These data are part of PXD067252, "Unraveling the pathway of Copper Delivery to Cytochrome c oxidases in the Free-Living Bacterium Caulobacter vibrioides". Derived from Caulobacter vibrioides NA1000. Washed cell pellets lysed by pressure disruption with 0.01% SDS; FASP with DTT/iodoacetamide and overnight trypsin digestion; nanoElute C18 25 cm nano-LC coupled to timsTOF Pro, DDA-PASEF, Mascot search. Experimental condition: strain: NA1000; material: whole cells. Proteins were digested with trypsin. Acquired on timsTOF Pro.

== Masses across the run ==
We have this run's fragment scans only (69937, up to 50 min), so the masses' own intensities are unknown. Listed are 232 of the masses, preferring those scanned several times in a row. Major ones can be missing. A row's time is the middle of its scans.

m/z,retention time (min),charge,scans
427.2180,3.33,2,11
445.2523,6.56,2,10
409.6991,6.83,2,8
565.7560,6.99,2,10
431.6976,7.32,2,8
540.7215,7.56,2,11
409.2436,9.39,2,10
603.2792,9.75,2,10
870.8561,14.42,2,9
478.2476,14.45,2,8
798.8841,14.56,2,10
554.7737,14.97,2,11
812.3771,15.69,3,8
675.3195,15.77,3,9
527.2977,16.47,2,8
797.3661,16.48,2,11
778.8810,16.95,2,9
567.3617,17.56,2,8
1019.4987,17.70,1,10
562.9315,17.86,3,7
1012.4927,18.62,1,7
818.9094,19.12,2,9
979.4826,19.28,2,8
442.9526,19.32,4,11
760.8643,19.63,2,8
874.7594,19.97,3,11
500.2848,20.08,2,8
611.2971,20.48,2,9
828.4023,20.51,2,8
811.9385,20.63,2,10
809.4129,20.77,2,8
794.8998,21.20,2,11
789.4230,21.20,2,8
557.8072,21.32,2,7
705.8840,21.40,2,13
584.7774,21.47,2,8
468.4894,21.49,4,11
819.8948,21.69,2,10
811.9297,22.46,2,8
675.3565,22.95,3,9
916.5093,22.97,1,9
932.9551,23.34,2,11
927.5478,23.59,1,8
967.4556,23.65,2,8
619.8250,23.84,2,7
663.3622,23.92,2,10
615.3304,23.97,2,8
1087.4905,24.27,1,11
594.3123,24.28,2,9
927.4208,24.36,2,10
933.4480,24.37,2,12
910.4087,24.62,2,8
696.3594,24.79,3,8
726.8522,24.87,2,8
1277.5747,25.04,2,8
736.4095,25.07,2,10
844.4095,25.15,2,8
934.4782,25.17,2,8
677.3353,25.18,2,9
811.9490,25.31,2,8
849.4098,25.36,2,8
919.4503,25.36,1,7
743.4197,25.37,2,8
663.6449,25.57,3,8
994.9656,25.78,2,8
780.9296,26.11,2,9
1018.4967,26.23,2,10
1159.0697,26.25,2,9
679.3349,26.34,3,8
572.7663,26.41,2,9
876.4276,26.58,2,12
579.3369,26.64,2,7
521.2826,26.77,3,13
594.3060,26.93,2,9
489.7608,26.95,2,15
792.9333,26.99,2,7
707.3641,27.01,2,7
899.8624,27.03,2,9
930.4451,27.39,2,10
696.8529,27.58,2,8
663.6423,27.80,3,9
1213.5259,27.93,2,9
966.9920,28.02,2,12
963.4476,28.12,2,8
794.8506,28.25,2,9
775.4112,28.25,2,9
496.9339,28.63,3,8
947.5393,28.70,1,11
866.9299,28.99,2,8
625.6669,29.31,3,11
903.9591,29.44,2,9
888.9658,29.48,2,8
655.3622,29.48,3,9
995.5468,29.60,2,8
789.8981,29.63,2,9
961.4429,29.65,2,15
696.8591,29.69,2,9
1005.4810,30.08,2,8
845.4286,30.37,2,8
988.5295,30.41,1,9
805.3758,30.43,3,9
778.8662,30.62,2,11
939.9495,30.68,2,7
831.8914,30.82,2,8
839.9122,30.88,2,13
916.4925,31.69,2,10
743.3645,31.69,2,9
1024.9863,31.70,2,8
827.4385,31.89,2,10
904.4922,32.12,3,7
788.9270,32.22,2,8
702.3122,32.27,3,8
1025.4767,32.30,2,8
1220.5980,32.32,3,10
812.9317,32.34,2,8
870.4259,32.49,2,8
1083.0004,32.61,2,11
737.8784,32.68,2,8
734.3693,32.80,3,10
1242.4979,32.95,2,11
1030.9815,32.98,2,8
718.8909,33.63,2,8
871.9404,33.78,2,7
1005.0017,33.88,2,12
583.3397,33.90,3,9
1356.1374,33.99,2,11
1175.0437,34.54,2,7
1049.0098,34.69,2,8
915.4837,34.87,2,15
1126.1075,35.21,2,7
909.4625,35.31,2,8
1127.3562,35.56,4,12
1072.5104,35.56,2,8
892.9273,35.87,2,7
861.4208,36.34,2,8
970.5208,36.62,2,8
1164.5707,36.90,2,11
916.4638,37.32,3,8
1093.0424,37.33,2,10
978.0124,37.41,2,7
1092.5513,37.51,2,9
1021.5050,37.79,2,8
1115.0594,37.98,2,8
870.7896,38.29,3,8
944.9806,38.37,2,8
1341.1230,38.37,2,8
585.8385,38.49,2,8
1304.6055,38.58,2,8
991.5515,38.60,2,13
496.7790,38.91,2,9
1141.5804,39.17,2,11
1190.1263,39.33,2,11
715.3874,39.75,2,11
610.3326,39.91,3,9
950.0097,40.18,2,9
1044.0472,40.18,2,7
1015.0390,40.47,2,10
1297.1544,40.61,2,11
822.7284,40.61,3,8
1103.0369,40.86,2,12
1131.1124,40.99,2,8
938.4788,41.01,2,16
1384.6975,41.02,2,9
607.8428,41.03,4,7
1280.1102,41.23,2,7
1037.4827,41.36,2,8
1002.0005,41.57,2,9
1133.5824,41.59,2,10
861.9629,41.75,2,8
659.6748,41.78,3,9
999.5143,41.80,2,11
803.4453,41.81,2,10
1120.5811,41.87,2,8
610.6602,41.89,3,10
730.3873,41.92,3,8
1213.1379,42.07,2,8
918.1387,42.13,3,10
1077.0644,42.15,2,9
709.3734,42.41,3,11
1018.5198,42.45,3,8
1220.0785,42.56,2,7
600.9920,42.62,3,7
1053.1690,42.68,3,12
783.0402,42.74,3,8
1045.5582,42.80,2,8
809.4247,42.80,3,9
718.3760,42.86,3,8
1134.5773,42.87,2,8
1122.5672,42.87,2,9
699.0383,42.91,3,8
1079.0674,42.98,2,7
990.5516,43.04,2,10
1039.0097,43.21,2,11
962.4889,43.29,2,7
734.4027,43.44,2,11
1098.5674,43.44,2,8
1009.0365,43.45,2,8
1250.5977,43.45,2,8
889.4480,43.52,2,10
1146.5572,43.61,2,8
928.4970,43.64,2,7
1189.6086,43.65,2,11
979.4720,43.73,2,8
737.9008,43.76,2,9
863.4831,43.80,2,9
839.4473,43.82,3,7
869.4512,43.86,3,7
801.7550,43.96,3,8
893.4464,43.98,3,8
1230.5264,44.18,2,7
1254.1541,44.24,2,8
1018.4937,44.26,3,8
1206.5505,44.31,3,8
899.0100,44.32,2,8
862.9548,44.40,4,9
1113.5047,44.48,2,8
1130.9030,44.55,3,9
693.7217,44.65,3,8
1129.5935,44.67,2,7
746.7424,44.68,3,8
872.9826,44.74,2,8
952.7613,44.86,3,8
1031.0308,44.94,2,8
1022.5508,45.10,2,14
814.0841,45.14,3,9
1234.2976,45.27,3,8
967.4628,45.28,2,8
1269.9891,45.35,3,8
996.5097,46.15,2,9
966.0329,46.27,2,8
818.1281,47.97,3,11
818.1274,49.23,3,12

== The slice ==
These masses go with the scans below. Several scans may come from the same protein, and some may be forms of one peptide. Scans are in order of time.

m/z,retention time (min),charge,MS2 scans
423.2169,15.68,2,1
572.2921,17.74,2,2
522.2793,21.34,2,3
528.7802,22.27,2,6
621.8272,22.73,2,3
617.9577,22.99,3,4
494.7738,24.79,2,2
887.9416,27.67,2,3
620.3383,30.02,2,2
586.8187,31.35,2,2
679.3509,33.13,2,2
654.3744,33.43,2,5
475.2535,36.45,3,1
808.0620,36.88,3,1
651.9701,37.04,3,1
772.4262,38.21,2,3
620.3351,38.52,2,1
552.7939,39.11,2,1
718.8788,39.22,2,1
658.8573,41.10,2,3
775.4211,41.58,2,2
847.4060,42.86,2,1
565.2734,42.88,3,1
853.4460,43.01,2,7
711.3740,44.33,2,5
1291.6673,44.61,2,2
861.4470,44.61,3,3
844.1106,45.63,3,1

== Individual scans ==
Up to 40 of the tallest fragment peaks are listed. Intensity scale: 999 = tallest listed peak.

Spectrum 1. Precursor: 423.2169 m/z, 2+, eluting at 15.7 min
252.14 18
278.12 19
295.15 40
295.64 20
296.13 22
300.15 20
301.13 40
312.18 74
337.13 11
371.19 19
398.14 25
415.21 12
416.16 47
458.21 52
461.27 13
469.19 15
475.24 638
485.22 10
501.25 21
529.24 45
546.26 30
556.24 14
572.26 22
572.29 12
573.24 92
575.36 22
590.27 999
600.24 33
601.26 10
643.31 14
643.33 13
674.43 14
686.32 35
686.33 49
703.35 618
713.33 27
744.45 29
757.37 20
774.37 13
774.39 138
Sequence: AALDYHR
Certainty: 99%
Protein: NADP-dependent malic enzyme (CCNA_02704, A0A0H3CCV7)
Explained peaks: y2 (312.18); y3 (475.24); y4 (590.27); y4++ (295.64); y5 (703.35); y6 (774.39); b4 (371.19); y2-NH3 (295.15); y3-NH3 (458.21); y4-H2O (572.26); y4-NH3 (573.24); y5-NH3 (686.32); int(YH) (301.13); int(DYH) (416.16); int(LDYH) (529.24)

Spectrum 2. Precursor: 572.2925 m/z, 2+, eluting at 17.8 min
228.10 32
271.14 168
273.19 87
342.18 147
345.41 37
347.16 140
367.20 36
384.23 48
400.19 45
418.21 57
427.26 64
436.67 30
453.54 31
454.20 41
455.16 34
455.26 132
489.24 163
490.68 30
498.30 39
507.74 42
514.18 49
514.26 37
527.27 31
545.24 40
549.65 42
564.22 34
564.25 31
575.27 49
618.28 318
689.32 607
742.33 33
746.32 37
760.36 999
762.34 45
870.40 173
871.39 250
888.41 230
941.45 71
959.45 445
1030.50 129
Sequence: LAAQAAEAAGDR
Certainty: 99%
Protein: HemY domain membrane protein (CCNA_00073, A0A0H3C3P8)
Explained peaks: y3 (347.16); y4 (418.21); y5 (489.24); y6 (618.28); y7 (689.32); y8 (760.36); y9 (888.41); y10 (959.45); y11 (1030.50); b4 (384.23); b5 (455.26); y4-H2O (400.19); y8-H2O (742.33); y9-H2O (870.40); y9-NH3 (871.39); y10-H2O (941.45); b4-NH3 (367.20); a5 (427.26); int(AAQ) (271.14); int(AAQA) (342.18)

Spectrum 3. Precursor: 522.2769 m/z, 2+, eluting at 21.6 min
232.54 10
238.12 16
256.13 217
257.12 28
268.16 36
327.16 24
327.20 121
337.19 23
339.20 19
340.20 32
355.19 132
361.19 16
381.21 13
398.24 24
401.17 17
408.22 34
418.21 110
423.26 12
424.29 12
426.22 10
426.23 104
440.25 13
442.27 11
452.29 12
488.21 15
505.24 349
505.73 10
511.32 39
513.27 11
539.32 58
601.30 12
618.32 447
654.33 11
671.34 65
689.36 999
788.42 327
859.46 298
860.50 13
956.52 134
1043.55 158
Sequence: SPAVALSGGER
Certainty: 99%
Protein: Lipopolysaccharide export system ATP-binding protein LptB (CCNA_03714, A0A0H3CCX7)
Explained peaks: y3 (361.19); y4 (418.21); y5 (505.24); y6 (618.32); y7 (689.36); y8 (788.42); y9 (859.46); y10 (956.52); b3 (256.13); b4 (355.19); b5 (426.23); b6 (539.32); y4-NH3 (401.17); y5-NH3 (488.21); b3-H2O (238.12); b4-H2O (337.19); b5-H2O (408.22); a4 (327.20); a5 (398.24); a6 (511.32); parent-H2O++ (513.27); parent (1043.55); int(PAV) (268.16); int(PAVA) (339.20); int(PAVAL) (452.29)

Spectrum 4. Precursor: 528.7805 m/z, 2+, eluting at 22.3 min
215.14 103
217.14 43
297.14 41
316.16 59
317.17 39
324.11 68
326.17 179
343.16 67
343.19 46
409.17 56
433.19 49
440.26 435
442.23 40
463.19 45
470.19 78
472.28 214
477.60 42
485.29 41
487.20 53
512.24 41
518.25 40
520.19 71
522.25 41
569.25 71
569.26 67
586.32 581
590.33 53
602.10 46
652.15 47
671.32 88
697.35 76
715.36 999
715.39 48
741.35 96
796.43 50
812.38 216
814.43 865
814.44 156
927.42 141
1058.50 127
Sequence: EIVENPEVK
Certainty: 99%
Protein: Lipopolysaccharide export system ATP-binding protein LptB (CCNA_03714, A0A0H3CCX7)
Explained peaks: y4 (472.28); y5 (586.32); y6 (715.36); y7 (814.43); y6-H2O (697.35); y7-H2O (796.43); a2 (215.14); int(PEV) (326.17); int(ENPE) (470.19)

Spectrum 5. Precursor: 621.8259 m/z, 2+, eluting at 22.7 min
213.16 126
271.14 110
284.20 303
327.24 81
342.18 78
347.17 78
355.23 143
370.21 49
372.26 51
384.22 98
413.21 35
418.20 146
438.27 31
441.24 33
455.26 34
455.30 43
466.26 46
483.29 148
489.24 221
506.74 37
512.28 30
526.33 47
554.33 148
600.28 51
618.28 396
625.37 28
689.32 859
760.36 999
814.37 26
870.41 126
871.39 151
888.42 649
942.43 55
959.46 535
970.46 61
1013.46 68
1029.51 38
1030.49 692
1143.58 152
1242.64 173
Against scan 2, this peptide measures about 99.07 Da heavier. The peaks in common include scan 2's y4, y5, y6, y7, y8, y9, y10 and y11. Moved by the same mass: that scan's b4 to 483.29 (b5 here), b5 to 554.33 (b6 here).
Sequence: VLAAQAAEAAGDR
Certainty: 99%
Protein: HemY domain membrane protein (CCNA_00073, A0A0H3C3P8)
Explained peaks: y3 (347.17); y4 (418.20); y5 (489.24); y6 (618.28); y7 (689.32); y8 (760.36); y9 (888.42); y10 (959.46); y11 (1030.49); y12 (1143.58); b2 (213.16); b3 (284.20); b4 (355.23); b5 (483.29); b6 (554.33); b7 (625.37); y6-H2O (600.28); y9-H2O (870.41); y9-NH3 (871.39); y10-NH3 (942.43); y11-NH3 (1013.46); y11-H2O++ (506.74); b5-NH3 (466.26); a4 (327.24); a5 (455.30); a6 (526.33); parent (1242.64); int(AAQ) (271.14); int(AAQA) (342.18); int(LAAQ) (384.22)

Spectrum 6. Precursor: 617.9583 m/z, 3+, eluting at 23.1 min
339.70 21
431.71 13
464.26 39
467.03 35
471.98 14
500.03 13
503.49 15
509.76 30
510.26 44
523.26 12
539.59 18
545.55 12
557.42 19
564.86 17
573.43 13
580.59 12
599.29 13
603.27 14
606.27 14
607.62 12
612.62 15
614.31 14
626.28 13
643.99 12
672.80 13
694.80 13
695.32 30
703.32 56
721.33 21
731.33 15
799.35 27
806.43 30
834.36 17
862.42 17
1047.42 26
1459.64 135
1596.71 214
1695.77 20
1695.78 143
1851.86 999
Sequence: GVVHAGREPDMPDNMAR
Certainty: 99%
Protein: NADP-dependent malic enzyme (CCNA_02704, A0A0H3CCV7)
Explained peaks: y5 (606.27); y6 (703.32); y7 (834.36); y12++ (694.80); y13 (1459.64); y14 (1596.71); y15 (1695.77); b5 (464.26); b8 (806.43); b10++ (509.76); y13-H2O++ (721.33); b13-NH3++ (672.80); parent (1851.86)

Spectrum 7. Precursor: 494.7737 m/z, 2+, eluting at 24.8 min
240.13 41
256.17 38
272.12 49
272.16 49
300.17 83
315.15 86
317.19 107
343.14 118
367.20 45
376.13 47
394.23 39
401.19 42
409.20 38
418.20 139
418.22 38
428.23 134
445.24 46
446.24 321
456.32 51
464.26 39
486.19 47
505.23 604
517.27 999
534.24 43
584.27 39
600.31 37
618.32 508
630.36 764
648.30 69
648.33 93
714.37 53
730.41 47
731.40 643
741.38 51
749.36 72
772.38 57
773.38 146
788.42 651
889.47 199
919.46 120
Sequence: VTGLLSENR
Certainty: 99%
Protein: Uncharacterized protein (CCNA_03899, A0A0H3IFM4)
Explained peaks: y3 (418.20); y4 (505.23); y5 (618.32); y6 (731.40); y7 (788.42); y8 (889.47); y8++ (445.24); y5-H2O (600.31); y6-NH3 (714.37); b3-H2O (240.13); int(TGL) (272.16)
Probably co-isolated: AGMTLAEAAR (2+, m/z 495.75): y3 (317.19); y4 (446.24); y5 (517.27); y6 (630.36); y9 (919.46)

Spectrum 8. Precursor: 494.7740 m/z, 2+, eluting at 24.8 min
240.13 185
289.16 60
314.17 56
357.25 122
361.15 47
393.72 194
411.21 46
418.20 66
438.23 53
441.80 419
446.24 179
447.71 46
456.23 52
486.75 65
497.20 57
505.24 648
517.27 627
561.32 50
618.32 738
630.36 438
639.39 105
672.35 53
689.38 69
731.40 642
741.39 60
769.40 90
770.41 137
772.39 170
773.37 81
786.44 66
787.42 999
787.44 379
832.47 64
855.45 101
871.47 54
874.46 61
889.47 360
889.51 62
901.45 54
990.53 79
Same precursor as scan 7 and at about the same time. The peaks in common include scan 7's y3, y4, y5, y6 and y8.
Sequence: VTGLLSENR
Certainty: 99%
Protein: Uncharacterized protein (CCNA_03899, A0A0H3IFM4)
Explained peaks: y2 (289.16); y3 (418.20); y4 (505.24); y5 (618.32); y6 (731.40); y8 (889.47); y7-H2O (770.41); y8-H2O (871.47); b3-H2O (240.13)
Probably co-isolated: AGMTLAEAAR (2+, m/z 495.75): b4 (361.15); y4 (446.24); y5 (517.27); y6 (630.36)

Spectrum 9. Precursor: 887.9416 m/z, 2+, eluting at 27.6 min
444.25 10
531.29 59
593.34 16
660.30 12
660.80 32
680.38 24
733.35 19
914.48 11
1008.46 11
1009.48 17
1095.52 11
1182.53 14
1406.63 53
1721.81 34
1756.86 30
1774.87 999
Sequence: AALLSHSSFGASDSPTAR
Certainty: 90%
Protein: NADP-dependent malic enzyme (CCNA_02704, A0A0H3CCV7)
Explained peaks: y5 (531.29); y7 (733.35); y10 (1008.46); y11 (1095.52); y12 (1182.53); y13++ (660.30); y14 (1406.63); b6 (593.34); b7 (680.38); b9 (914.48); parent (1774.87)

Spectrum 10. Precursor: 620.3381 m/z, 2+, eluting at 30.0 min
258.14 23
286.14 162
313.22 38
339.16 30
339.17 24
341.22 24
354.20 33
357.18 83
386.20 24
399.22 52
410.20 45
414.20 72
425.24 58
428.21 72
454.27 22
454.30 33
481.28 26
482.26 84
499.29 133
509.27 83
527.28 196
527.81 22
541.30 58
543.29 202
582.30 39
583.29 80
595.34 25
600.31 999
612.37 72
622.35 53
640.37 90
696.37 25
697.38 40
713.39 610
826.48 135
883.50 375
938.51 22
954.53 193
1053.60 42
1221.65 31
Sequence: GEVAGLLGPNGAGK
Certainty: 99%
Protein: Lipopolysaccharide export system ATP-binding protein LptB (CCNA_03714, A0A0H3CCX7)
Explained peaks: y6 (543.29); y7 (600.31); y8 (713.39); y9 (826.48); y10 (883.50); y11 (954.53); y12 (1053.60); b3 (286.14); b4 (357.18); b5 (414.20); b6 (527.28); b7 (640.37); b8 (697.38); y7-NH3 (583.29); y8-NH3 (696.37); b4-H2O (339.17); b6-H2O (509.27); b7-H2O (622.35); a3 (258.14); a5 (386.20); a6 (499.29); a7 (612.37); int(VAGL) (341.22)

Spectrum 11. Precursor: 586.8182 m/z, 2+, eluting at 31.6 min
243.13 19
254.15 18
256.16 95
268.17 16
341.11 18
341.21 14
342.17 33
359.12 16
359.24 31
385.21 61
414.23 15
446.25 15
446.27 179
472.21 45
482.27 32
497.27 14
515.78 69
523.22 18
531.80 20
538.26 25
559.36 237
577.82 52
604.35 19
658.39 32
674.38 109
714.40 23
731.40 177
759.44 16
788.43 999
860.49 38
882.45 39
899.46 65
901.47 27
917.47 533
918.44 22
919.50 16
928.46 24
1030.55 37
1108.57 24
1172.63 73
Sequence: AALEGGDLSLAR
Certainty: 99%
Protein: Uncharacterized protein (CCNA_03899, A0A0H3IFM4)
Explained peaks: y3 (359.24); y4 (446.27); y5 (559.36); y6 (674.38); y7 (731.40); y8 (788.43); y9 (917.47); y10 (1030.55); y10++ (515.78); b3 (256.16); b4 (385.21); y9-H2O (899.46); parent-H2O++ (577.82); parent (1172.63); int(EGGD) (359.12)

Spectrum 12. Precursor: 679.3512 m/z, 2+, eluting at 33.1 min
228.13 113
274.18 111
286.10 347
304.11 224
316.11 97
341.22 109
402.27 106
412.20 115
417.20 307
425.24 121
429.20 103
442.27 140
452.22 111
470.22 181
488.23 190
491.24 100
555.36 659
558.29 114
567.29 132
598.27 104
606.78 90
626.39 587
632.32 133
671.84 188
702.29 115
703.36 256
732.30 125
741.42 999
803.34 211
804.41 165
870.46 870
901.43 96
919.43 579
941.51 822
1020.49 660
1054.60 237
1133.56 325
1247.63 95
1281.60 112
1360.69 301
Sequence: SSELAEDAPALVR
Certainty: 99%
Protein: HemY domain membrane protein (CCNA_00073, A0A0H3C3P8)
Explained peaks: y2 (274.18); y5 (555.36); y6 (626.39); y7 (741.42); y8 (870.46); y9 (941.51); y10 (1054.60); b3 (304.11); b4 (417.20); b5 (488.23); b7 (732.30); b8 (803.34); b3-H2O (286.10); b5-H2O (470.22); int(AED) (316.11)

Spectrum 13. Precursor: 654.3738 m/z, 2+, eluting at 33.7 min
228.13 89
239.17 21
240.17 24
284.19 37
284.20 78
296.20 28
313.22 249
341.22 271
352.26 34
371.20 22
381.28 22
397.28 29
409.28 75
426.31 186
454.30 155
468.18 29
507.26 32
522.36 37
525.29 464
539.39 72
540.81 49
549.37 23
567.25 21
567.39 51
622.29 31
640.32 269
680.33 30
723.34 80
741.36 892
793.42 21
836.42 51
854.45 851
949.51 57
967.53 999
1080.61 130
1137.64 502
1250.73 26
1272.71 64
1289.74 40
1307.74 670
Sequence: GIGILITDHNVR
Certainty: 99%
Protein: Lipopolysaccharide export system ATP-binding protein LptB (CCNA_03714, A0A0H3CCX7)
Explained peaks: y4 (525.29); y5 (640.32); y6 (741.36); y7 (854.45); y8 (967.53); y9 (1080.61); y9++ (540.81); y10 (1137.64); y11 (1250.73); b3 (228.13); b4 (341.22); b5 (454.30); b6 (567.39); y3-NH3 (371.20); y8-H2O (949.51); b6-H2O (549.37); a4 (313.22); a5 (426.31); a6 (539.39); parent (1307.74); int(IGI) (284.20); int(IGIL) (397.28); int(TDHN) (468.18)

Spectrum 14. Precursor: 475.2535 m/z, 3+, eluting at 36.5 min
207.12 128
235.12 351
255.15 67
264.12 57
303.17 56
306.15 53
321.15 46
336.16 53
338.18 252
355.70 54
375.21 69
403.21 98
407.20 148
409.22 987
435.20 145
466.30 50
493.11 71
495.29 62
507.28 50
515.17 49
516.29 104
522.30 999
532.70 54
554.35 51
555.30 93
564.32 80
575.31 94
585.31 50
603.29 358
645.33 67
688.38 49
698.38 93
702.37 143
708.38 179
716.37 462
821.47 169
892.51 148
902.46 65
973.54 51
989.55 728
Sequence: AEPHPALWLAYR
Certainty: 99%
Protein: HemY domain membrane protein (CCNA_00073, A0A0H3C3P8)
Explained peaks: y2 (338.18); y3 (409.22); y4 (522.30); y5 (708.38); y6 (821.47); y7 (892.51); y8 (989.55); y8++ (495.29); b4 (435.20); b6 (603.29); b7 (716.37); b8 (902.46); y2-NH3 (321.15); y9-NH3++ (555.30); int(PH) (235.12); int(PHPA) (403.21); int(PHPAL) (516.29); int(PHPALW) (702.37)

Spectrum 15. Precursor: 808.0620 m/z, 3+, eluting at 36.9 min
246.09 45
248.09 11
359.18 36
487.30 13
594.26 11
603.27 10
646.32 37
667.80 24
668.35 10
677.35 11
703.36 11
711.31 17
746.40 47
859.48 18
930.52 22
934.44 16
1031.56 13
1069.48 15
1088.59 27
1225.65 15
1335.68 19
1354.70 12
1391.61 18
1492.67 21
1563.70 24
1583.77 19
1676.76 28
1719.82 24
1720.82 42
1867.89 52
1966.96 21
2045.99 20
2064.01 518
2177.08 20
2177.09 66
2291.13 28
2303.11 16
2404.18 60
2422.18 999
Sequence: MNIPVFHDDQHGTAIVC(+57.02)AAAVR
Certainty: 99%
Protein: NADP-dependent malic enzyme (CCNA_02704, A0A0H3CCV7)
Explained peaks: y5 (487.30); y7 (746.40); y8 (859.48); y9 (930.52); y10 (1031.56); y11 (1088.59); y12 (1225.65); y13++ (677.35); y15 (1583.77); y16 (1720.82); y17 (1867.89); y17++ (934.44); y18 (1966.96); y19 (2064.01); y20 (2177.09); y21 (2291.13); b2 (246.09); b3 (359.18); b9 (1069.48); b11++ (667.80); b12 (1391.61); b13 (1492.67); b14 (1563.70); b15 (1676.76); y13-H2O (1335.68); y13-H2O++ (668.35); y19-H2O (2045.99); parent (2422.18); int(PVFHDD) (711.31)

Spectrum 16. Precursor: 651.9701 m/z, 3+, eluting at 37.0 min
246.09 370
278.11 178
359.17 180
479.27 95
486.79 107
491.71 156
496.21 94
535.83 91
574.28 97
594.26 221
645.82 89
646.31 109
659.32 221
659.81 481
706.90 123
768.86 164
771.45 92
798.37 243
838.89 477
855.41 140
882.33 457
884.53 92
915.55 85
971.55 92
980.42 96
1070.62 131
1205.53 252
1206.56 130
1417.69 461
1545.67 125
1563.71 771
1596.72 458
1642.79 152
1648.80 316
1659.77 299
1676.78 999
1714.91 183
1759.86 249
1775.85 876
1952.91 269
Compared with scan 15, this peptide measures about 468.28 Da lighter. Shared peaks include scan 15's b2, b3, b14 and b15.
Sequence: MNIPVFHDDQHGTAIVC(+57.02)
Certainty: 65%
Protein: NADP-dependent malic enzyme (CCNA_02704, A0A0H3CCV7), if the peptide is right
Explained peaks: y2 (278.11); y14++ (798.37); b2 (246.09); b3 (359.17); b14 (1563.71); b15 (1676.78); b15++ (838.89); b16 (1775.85); b14-H2O (1545.67); b15-NH3 (1659.77); a15 (1648.80)

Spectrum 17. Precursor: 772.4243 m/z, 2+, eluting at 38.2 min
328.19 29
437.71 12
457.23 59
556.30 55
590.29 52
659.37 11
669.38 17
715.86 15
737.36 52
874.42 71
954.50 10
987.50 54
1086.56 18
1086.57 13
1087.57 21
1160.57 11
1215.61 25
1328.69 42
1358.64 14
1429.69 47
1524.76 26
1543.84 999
Sequence: AREQVTSILEELR
Certainty: 60%
Protein: Lipopolysaccharide export system ATP-binding protein LptB (CCNA_03714, A0A0H3CCX7), if the peptide is right
Explained peaks: y5 (659.37); parent (1543.84)
Probably co-isolated: DVIEVLHFSGAEAR (2+, m/z 771.90): b3 (328.19); b5 (556.30); y6 (590.29); b6 (669.38); y7 (737.36); y8 (874.42); y9 (987.50); y10 (1086.57); y11 (1215.61); y12 (1328.69)

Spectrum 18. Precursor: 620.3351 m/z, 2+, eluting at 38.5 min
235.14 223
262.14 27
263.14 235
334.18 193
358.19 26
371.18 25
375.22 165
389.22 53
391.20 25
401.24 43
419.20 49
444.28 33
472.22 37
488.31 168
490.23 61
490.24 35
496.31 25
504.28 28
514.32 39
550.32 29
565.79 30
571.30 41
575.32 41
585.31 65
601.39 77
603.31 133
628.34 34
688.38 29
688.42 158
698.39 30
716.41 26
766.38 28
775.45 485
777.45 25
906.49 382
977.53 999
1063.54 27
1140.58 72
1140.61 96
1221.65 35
Sequence: VYAMSSLILDK
Certainty: 99%
Protein: NADP-dependent malic enzyme (CCNA_02704, A0A0H3CCV7)
Explained peaks: y2 (262.14); y3 (375.22); y4 (488.31); y5 (601.39); y6 (688.42); y7 (775.45); y8 (906.49); y9 (977.53); y10 (1140.61); b2 (263.14); b3 (334.18); y3-NH3 (358.19); a2 (235.14); int(SSLI) (401.24); int(MSSL) (419.20)

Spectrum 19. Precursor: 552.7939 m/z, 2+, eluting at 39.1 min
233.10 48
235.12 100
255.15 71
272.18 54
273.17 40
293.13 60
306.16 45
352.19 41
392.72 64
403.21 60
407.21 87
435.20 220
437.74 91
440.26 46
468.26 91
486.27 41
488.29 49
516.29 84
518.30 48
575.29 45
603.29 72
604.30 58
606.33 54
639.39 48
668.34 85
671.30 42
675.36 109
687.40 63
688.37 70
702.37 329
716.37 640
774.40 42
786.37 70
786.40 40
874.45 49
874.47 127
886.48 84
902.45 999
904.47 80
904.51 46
Against scan 14, this peptide measures about 319.17 Da lighter. Recurring here: scan 14's b4, b6, b7 and b8.
Sequence: AEPHPALWLA
Certainty: 99%
Protein: HemY domain membrane protein (CCNA_00073, A0A0H3C3P8)
Explained peaks: y8 (904.51); b4 (435.20); b6 (603.29); b7 (716.37); b8 (902.45); a6 (575.29); a7 (688.37); a8 (874.45); int(PH) (235.12); int(HPA) (306.16); int(PALW) (468.26); int(PHPAL) (516.29); int(PHPALW) (702.37)

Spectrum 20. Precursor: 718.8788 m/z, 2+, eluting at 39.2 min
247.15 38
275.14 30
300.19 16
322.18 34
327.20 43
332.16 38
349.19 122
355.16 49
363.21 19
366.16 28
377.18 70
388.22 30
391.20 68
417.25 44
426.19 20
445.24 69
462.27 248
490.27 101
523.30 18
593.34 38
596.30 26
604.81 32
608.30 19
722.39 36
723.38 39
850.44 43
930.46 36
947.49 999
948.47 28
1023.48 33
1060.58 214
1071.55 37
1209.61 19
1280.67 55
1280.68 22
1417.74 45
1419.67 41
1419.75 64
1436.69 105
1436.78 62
Sequence: GVGYLPQEASIFR
Certainty: 99%
Protein: Lipopolysaccharide export system ATP-binding protein LptB (CCNA_03714, A0A0H3CCX7)
Explained peaks: y5 (593.34); y7 (850.44); y8 (947.49); y9 (1060.58); y11 (1280.67); b4 (377.18); b5 (490.27); y8-NH3 (930.46); a4 (349.19); a5 (462.27); int(PQE) (355.16)

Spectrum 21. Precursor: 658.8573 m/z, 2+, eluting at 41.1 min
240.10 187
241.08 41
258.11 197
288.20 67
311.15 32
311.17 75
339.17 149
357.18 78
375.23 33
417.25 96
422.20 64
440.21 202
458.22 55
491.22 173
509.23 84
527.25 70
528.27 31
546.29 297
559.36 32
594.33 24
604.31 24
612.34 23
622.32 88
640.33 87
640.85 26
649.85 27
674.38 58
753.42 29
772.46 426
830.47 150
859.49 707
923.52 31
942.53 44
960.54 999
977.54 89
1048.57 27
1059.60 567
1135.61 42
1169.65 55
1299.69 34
Sequence: EQVTSILEELR
Certainty: 99%
Protein: Lipopolysaccharide export system ATP-binding protein LptB (CCNA_03714, A0A0H3CCX7)
Explained peaks: y2 (288.20); y3 (417.25); y4 (546.29); y6 (772.46); y7 (859.49); y8 (960.54); y9 (1059.60); b2 (258.11); b3 (357.18); b4 (458.22); y4-H2O (528.27); y8-H2O (942.53); y10-H2O (1169.65); b2-H2O (240.10); b2-NH3 (241.08); b3-H2O (339.17); b4-H2O (440.21); b5-H2O (527.25); b6-H2O (640.33); b7-H2O (753.42); parent-H2O++ (649.85)

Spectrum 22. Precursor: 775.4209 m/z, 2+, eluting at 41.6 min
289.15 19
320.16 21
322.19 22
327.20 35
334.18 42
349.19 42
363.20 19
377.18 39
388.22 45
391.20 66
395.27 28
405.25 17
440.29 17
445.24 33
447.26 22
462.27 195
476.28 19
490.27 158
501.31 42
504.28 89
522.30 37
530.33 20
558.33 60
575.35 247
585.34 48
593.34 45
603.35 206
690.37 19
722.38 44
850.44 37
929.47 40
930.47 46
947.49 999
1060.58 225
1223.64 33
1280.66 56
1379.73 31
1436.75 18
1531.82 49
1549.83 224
Compared with scan 20, this peptide measures about 113.08 Da heavier. Shared peaks include scan 20's y5, y7, y8, y9 and y11. Moved by the same mass: scan 20's b4 to 490.27 (b5 here), b5 to 603.35 (b6 here).
Sequence: LGVGYLPQEASIFR
Certainty: 99%
Protein: Lipopolysaccharide export system ATP-binding protein LptB (CCNA_03714, A0A0H3CCX7)
Explained peaks: y2 (322.19); y4 (522.30); y5 (593.34); y6 (722.38); y7 (850.44); y8 (947.49); y9 (1060.58); y10 (1223.64); y11 (1280.66); y12 (1379.73); y12++ (690.37); y13 (1436.75); b4 (327.20); b5 (490.27); b6 (603.35); y8-NH3 (930.47); b6-H2O (585.34); a5 (462.27); a6 (575.35); parent (1549.83); int(VGY) (320.16); int(GYL) (334.18); int(GVGY) (377.18)

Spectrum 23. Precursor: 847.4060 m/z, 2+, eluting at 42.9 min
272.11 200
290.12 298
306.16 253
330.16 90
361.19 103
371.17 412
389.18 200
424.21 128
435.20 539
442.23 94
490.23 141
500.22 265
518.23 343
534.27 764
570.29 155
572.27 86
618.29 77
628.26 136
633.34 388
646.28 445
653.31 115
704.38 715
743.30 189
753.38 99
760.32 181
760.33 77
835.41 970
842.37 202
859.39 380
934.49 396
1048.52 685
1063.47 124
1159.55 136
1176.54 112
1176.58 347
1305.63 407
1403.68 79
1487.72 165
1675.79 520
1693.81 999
Sequence: GMTVEQNVMAVVEMR
Certainty: 99%
Protein: Lipopolysaccharide export system ATP-binding protein LptB (CCNA_03714, A0A0H3CCX7)
Explained peaks: y2 (306.16); y3 (435.20); y4 (534.27); y5 (633.34); y6 (704.38); y7 (835.41); y8 (934.49); y9 (1048.52); y10 (1176.58); y11 (1305.63); y11++ (653.31); y13++ (753.38); b3 (290.12); b4 (389.18); b5 (518.23); b6 (646.28); b7 (760.33); b8 (859.39); y10-NH3 (1159.55); y13-H2O (1487.72); b3-H2O (272.11); b4-H2O (371.17); b5-H2O (500.22); b7-NH3 (743.30); b8-NH3 (842.37); a4 (361.19); a5 (490.23); a6 (618.29); parent (1693.81); int(TVE) (330.16)

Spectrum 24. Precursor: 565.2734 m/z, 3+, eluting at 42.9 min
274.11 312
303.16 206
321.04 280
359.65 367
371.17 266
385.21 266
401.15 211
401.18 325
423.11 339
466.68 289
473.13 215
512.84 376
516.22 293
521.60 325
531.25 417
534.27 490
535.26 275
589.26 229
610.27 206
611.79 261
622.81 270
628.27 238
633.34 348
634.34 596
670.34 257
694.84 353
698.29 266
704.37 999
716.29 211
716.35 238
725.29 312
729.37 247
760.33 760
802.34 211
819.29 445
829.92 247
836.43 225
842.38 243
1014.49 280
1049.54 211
The same neutral mass as scan 23, in a different charge state and at about the same time. The peaks in common include scan 23's b7, y4, y5 and y6.
Sequence: GMTVEQNVMAVVEMR
Certainty: 90%
Protein: Lipopolysaccharide export system ATP-binding protein LptB (CCNA_03714, A0A0H3CCX7)
Explained peaks: y4 (534.27); y5 (633.34); y6 (704.37); b7 (760.33); b4-H2O (371.17); b6-H2O (628.27); b8-NH3 (842.38)

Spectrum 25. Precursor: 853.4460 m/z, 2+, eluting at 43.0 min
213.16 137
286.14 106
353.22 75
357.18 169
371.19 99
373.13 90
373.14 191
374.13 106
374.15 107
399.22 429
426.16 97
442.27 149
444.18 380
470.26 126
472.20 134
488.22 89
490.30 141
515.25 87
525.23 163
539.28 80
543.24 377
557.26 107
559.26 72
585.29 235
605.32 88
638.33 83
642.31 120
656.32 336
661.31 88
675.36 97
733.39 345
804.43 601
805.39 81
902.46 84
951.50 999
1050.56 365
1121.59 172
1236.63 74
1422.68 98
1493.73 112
Sequence: unassigned

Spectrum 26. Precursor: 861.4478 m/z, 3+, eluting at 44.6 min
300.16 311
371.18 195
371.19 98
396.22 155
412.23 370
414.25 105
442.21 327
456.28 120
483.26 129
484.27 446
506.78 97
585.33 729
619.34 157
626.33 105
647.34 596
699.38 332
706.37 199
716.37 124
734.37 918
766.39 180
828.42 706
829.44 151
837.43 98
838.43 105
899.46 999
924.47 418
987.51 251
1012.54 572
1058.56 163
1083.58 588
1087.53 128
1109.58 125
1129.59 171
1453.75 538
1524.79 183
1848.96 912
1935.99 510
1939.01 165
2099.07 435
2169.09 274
Sequence: DLALAYSPGVAAPC(+57.02)IAIAENPELAR
Certainty: 50%
Runners-up: DLALAYSPGVAAPC(+57.02)LAIAENPELAR, probability 50%
Leucine and isoleucine cannot be told apart here.
Protein: NADP-dependent malic enzyme (CCNA_02704, A0A0H3CCV7)
Explained peaks, assuming the first: y5 (585.33); y6 (699.38); y7 (828.42); y8 (899.46); y9 (1012.54); y9++ (506.78); y10 (1083.58); y13 (1453.75); y14 (1524.79); y18 (1848.96); y19 (1935.99); y20 (2099.07); b3 (300.16); b5 (484.27); b6 (647.34); b7 (734.37); b10 (987.51); b11 (1058.56); b12 (1129.59); b7-H2O (716.37); a5 (456.28); a7 (706.37); int(PGVAA) (396.22); int(APC(+57.02)I) (442.21)

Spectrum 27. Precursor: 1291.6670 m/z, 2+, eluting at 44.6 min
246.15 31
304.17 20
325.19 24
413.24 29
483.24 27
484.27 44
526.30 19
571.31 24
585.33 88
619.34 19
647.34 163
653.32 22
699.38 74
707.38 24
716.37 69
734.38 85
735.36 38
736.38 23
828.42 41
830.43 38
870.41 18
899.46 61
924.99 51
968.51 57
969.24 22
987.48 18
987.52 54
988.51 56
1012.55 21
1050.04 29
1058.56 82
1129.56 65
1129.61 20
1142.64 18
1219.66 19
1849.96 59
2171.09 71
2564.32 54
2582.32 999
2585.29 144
Sequence: DLALAYSPGVAAPC(+57.02)IAIAENPELAR
Certainty: 50%
Runners-up: DLALAYSPGVAAPC(+57.02)LAIAENPELAR, probability 50%
Leucine and isoleucine cannot be told apart here.
Protein: NADP-dependent malic enzyme (CCNA_02704, A0A0H3CCV7)
Explained peaks, assuming the first: y2 (246.15); y5 (585.33); y6 (699.38); y7 (828.42); y8 (899.46); y9 (1012.55); y18++ (924.99); y19++ (968.51); y20++ (1050.04); b4 (413.24); b5 (484.27); b6 (647.34); b7 (734.38); b10 (987.52); b11 (1058.56); b7-H2O (716.37); parent (2582.32); int(PGVA) (325.19); b10 isotope (988.51)

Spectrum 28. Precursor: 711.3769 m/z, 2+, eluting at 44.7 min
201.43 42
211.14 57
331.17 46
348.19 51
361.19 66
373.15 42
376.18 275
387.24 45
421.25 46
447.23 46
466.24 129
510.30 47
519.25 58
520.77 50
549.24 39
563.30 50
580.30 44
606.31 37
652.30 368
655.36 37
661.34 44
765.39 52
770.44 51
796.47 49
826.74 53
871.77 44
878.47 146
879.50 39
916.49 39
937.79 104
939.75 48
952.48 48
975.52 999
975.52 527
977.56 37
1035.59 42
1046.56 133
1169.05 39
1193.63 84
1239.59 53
Sequence: DLFAPLIADYQR
Certainty: 99%
Protein: NADP-dependent malic enzyme (CCNA_02704, A0A0H3CCV7)
Explained peaks: y3 (466.24); y5 (652.30); y6 (765.39); y7 (878.47); y8 (975.52); y9 (1046.56); y10 (1193.63); b3 (376.18); b7 (770.44); a3 (348.19); int(PL) (211.14)

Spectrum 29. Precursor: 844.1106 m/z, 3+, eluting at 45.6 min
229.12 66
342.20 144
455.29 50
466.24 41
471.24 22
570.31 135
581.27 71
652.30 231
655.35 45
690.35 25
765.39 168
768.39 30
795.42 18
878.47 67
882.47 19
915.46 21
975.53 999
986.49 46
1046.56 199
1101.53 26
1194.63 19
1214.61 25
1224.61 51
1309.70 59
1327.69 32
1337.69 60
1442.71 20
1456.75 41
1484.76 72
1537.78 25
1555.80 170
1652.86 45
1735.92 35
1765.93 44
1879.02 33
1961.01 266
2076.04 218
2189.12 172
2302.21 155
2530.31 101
Relative to scan 28, this peptide measures about 1108.57 Da heavier. Recurring here: scan 28's y3, y5, y6, y7, y8 and y9. Shifted by that mass: that scan's b3 to 1484.76 (b13 here), b7 to 1879.02 (b17 here), y10 to 2302.21 (y20 here).
Sequence: VEIIDPQADKDLFAPLIADYQR
Certainty: 99%
Protein: NADP-dependent malic enzyme (CCNA_02704, A0A0H3CCV7)
Explained peaks: y3 (466.24); y4 (581.27); y5 (652.30); y6 (765.39); y7 (878.47); y8 (975.53); y9 (1046.56); y17 (1961.01); y18 (2076.04); y19 (2189.12); y20 (2302.21); b2 (229.12); b3 (342.20); b4 (455.29); b5 (570.31); b7 (795.42); b11 (1224.61); b12 (1337.69); b13 (1484.76); b14 (1555.80); b15 (1652.86); b16 (1765.93); b17 (1879.02); b14-H2O (1537.78); a12 (1309.70); parent (2530.31)

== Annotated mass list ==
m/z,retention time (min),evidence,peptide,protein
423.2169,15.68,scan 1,AALDYHR,NADP-dependent malic enzyme (A0A0H3CCV7)
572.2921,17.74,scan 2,LAAQAAEAAGDR,HemY domain membrane protein (A0A0H3C3P8)
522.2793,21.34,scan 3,SPAVALSGGER,Lipopolysaccharide export system ATP-binding protein LptB (A0A0H3CCX7)
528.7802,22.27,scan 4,EIVENPEVK,Lipopolysaccharide export system ATP-binding protein LptB (A0A0H3CCX7)
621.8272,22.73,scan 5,VLAAQAAEAAGDR,HemY domain membrane protein (A0A0H3C3P8)
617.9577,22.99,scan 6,GVVHAGREPDMPDNMAR,NADP-dependent malic enzyme (A0A0H3CCV7)
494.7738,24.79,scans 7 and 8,VTGLLSENR,Uncharacterized protein (A0A0H3IFM4)
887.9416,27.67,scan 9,AALLSHSSFGASDSPTAR,NADP-dependent malic enzyme (A0A0H3CCV7)
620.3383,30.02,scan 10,GEVAGLLGPNGAGK,Lipopolysaccharide export system ATP-binding protein LptB (A0A0H3CCX7)
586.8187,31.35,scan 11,AALEGGDLSLAR,Uncharacterized protein (A0A0H3IFM4)
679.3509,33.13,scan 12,SSELAEDAPALVR,HemY domain membrane protein (A0A0H3C3P8)
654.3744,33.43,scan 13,GIGILITDHNVR,Lipopolysaccharide export system ATP-binding protein LptB (A0A0H3CCX7)
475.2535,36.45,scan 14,AEPHPALWLAYR,HemY domain membrane protein (A0A0H3C3P8)
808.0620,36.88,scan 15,MNIPVFHDDQHGTAIVC(+57.02)AAAVR,NADP-dependent malic enzyme (A0A0H3CCV7)
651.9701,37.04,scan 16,MNIPVFHDDQHGTAIVC(+57.02) (uncertain),"NADP-dependent malic enzyme (A0A0H3CCV7), if the peptide is right"
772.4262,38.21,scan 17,AREQVTSILEELR (uncertain),"Lipopolysaccharide export system ATP-binding protein LptB (A0A0H3CCX7), if the peptide is right"
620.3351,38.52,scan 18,VYAMSSLILDK,NADP-dependent malic enzyme (A0A0H3CCV7)
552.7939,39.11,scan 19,AEPHPALWLA,HemY domain membrane protein (A0A0H3C3P8)
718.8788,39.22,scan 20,GVGYLPQEASIFR,Lipopolysaccharide export system ATP-binding protein LptB (A0A0H3CCX7)
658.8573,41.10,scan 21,EQVTSILEELR,Lipopolysaccharide export system ATP-binding protein LptB (A0A0H3CCX7)
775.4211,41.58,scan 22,LGVGYLPQEASIFR,Lipopolysaccharide export system ATP-binding protein LptB (A0A0H3CCX7)
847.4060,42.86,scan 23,GMTVEQNVMAVVEMR,Lipopolysaccharide export system ATP-binding protein LptB (A0A0H3CCX7)
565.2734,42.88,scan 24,GMTVEQNVMAVVEMR,Lipopolysaccharide export system ATP-binding protein LptB (A0A0H3CCX7)
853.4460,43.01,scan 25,unknown,-
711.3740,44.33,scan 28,DLFAPLIADYQR,NADP-dependent malic enzyme (A0A0H3CCV7)
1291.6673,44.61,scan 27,DLALAYSPGVAAPC(+57.02)IAIAENPELAR (I or L uncertain),NADP-dependent malic enzyme (A0A0H3CCV7)
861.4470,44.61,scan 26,DLALAYSPGVAAPC(+57.02)IAIAENPELAR (I or L uncertain),NADP-dependent malic enzyme (A0A0H3CCV7)
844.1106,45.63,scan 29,VEIIDPQADKDLFAPLIADYQR,NADP-dependent malic enzyme (A0A0H3CCV7)

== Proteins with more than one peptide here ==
- Scans 1, 6, 9, 15, 18, 26, 27, 28 and 29: 8 peptides of NADP-dependent malic enzyme (CCNA_02704, A0A0H3CCV7). These scans cover residues 8-14, 34-58, 154-175, 223-239, 493-514, 578-588 and 627-644 of its 758 residues. Scan 16 may belong here too.
- Scans 2, 5, 12, 14 and 19: 5 peptides of HemY domain membrane protein (CCNA_00073, A0A0H3C3P8). These scans cover residues 110-135 and 295-306 of its 511 residues.
- Scans 3, 4, 10, 13, 20, 21, 22, 23 and 24: 8 peptides of Lipopolysaccharide export system ATP-binding protein LptB (CCNA_03714, A0A0H3CCX7). These scans cover residues 36-49, 85-113, 122-132, 139-149, 193-204 and 229-237 of its 252 residues. Scan 17 may belong here too.
- Scans 7, 8 and 11: 2 peptides of Uncharacterized protein (CCNA_03899, A0A0H3IFM4). These scans cover residues 127-135 and 142-153 of its 163 residues.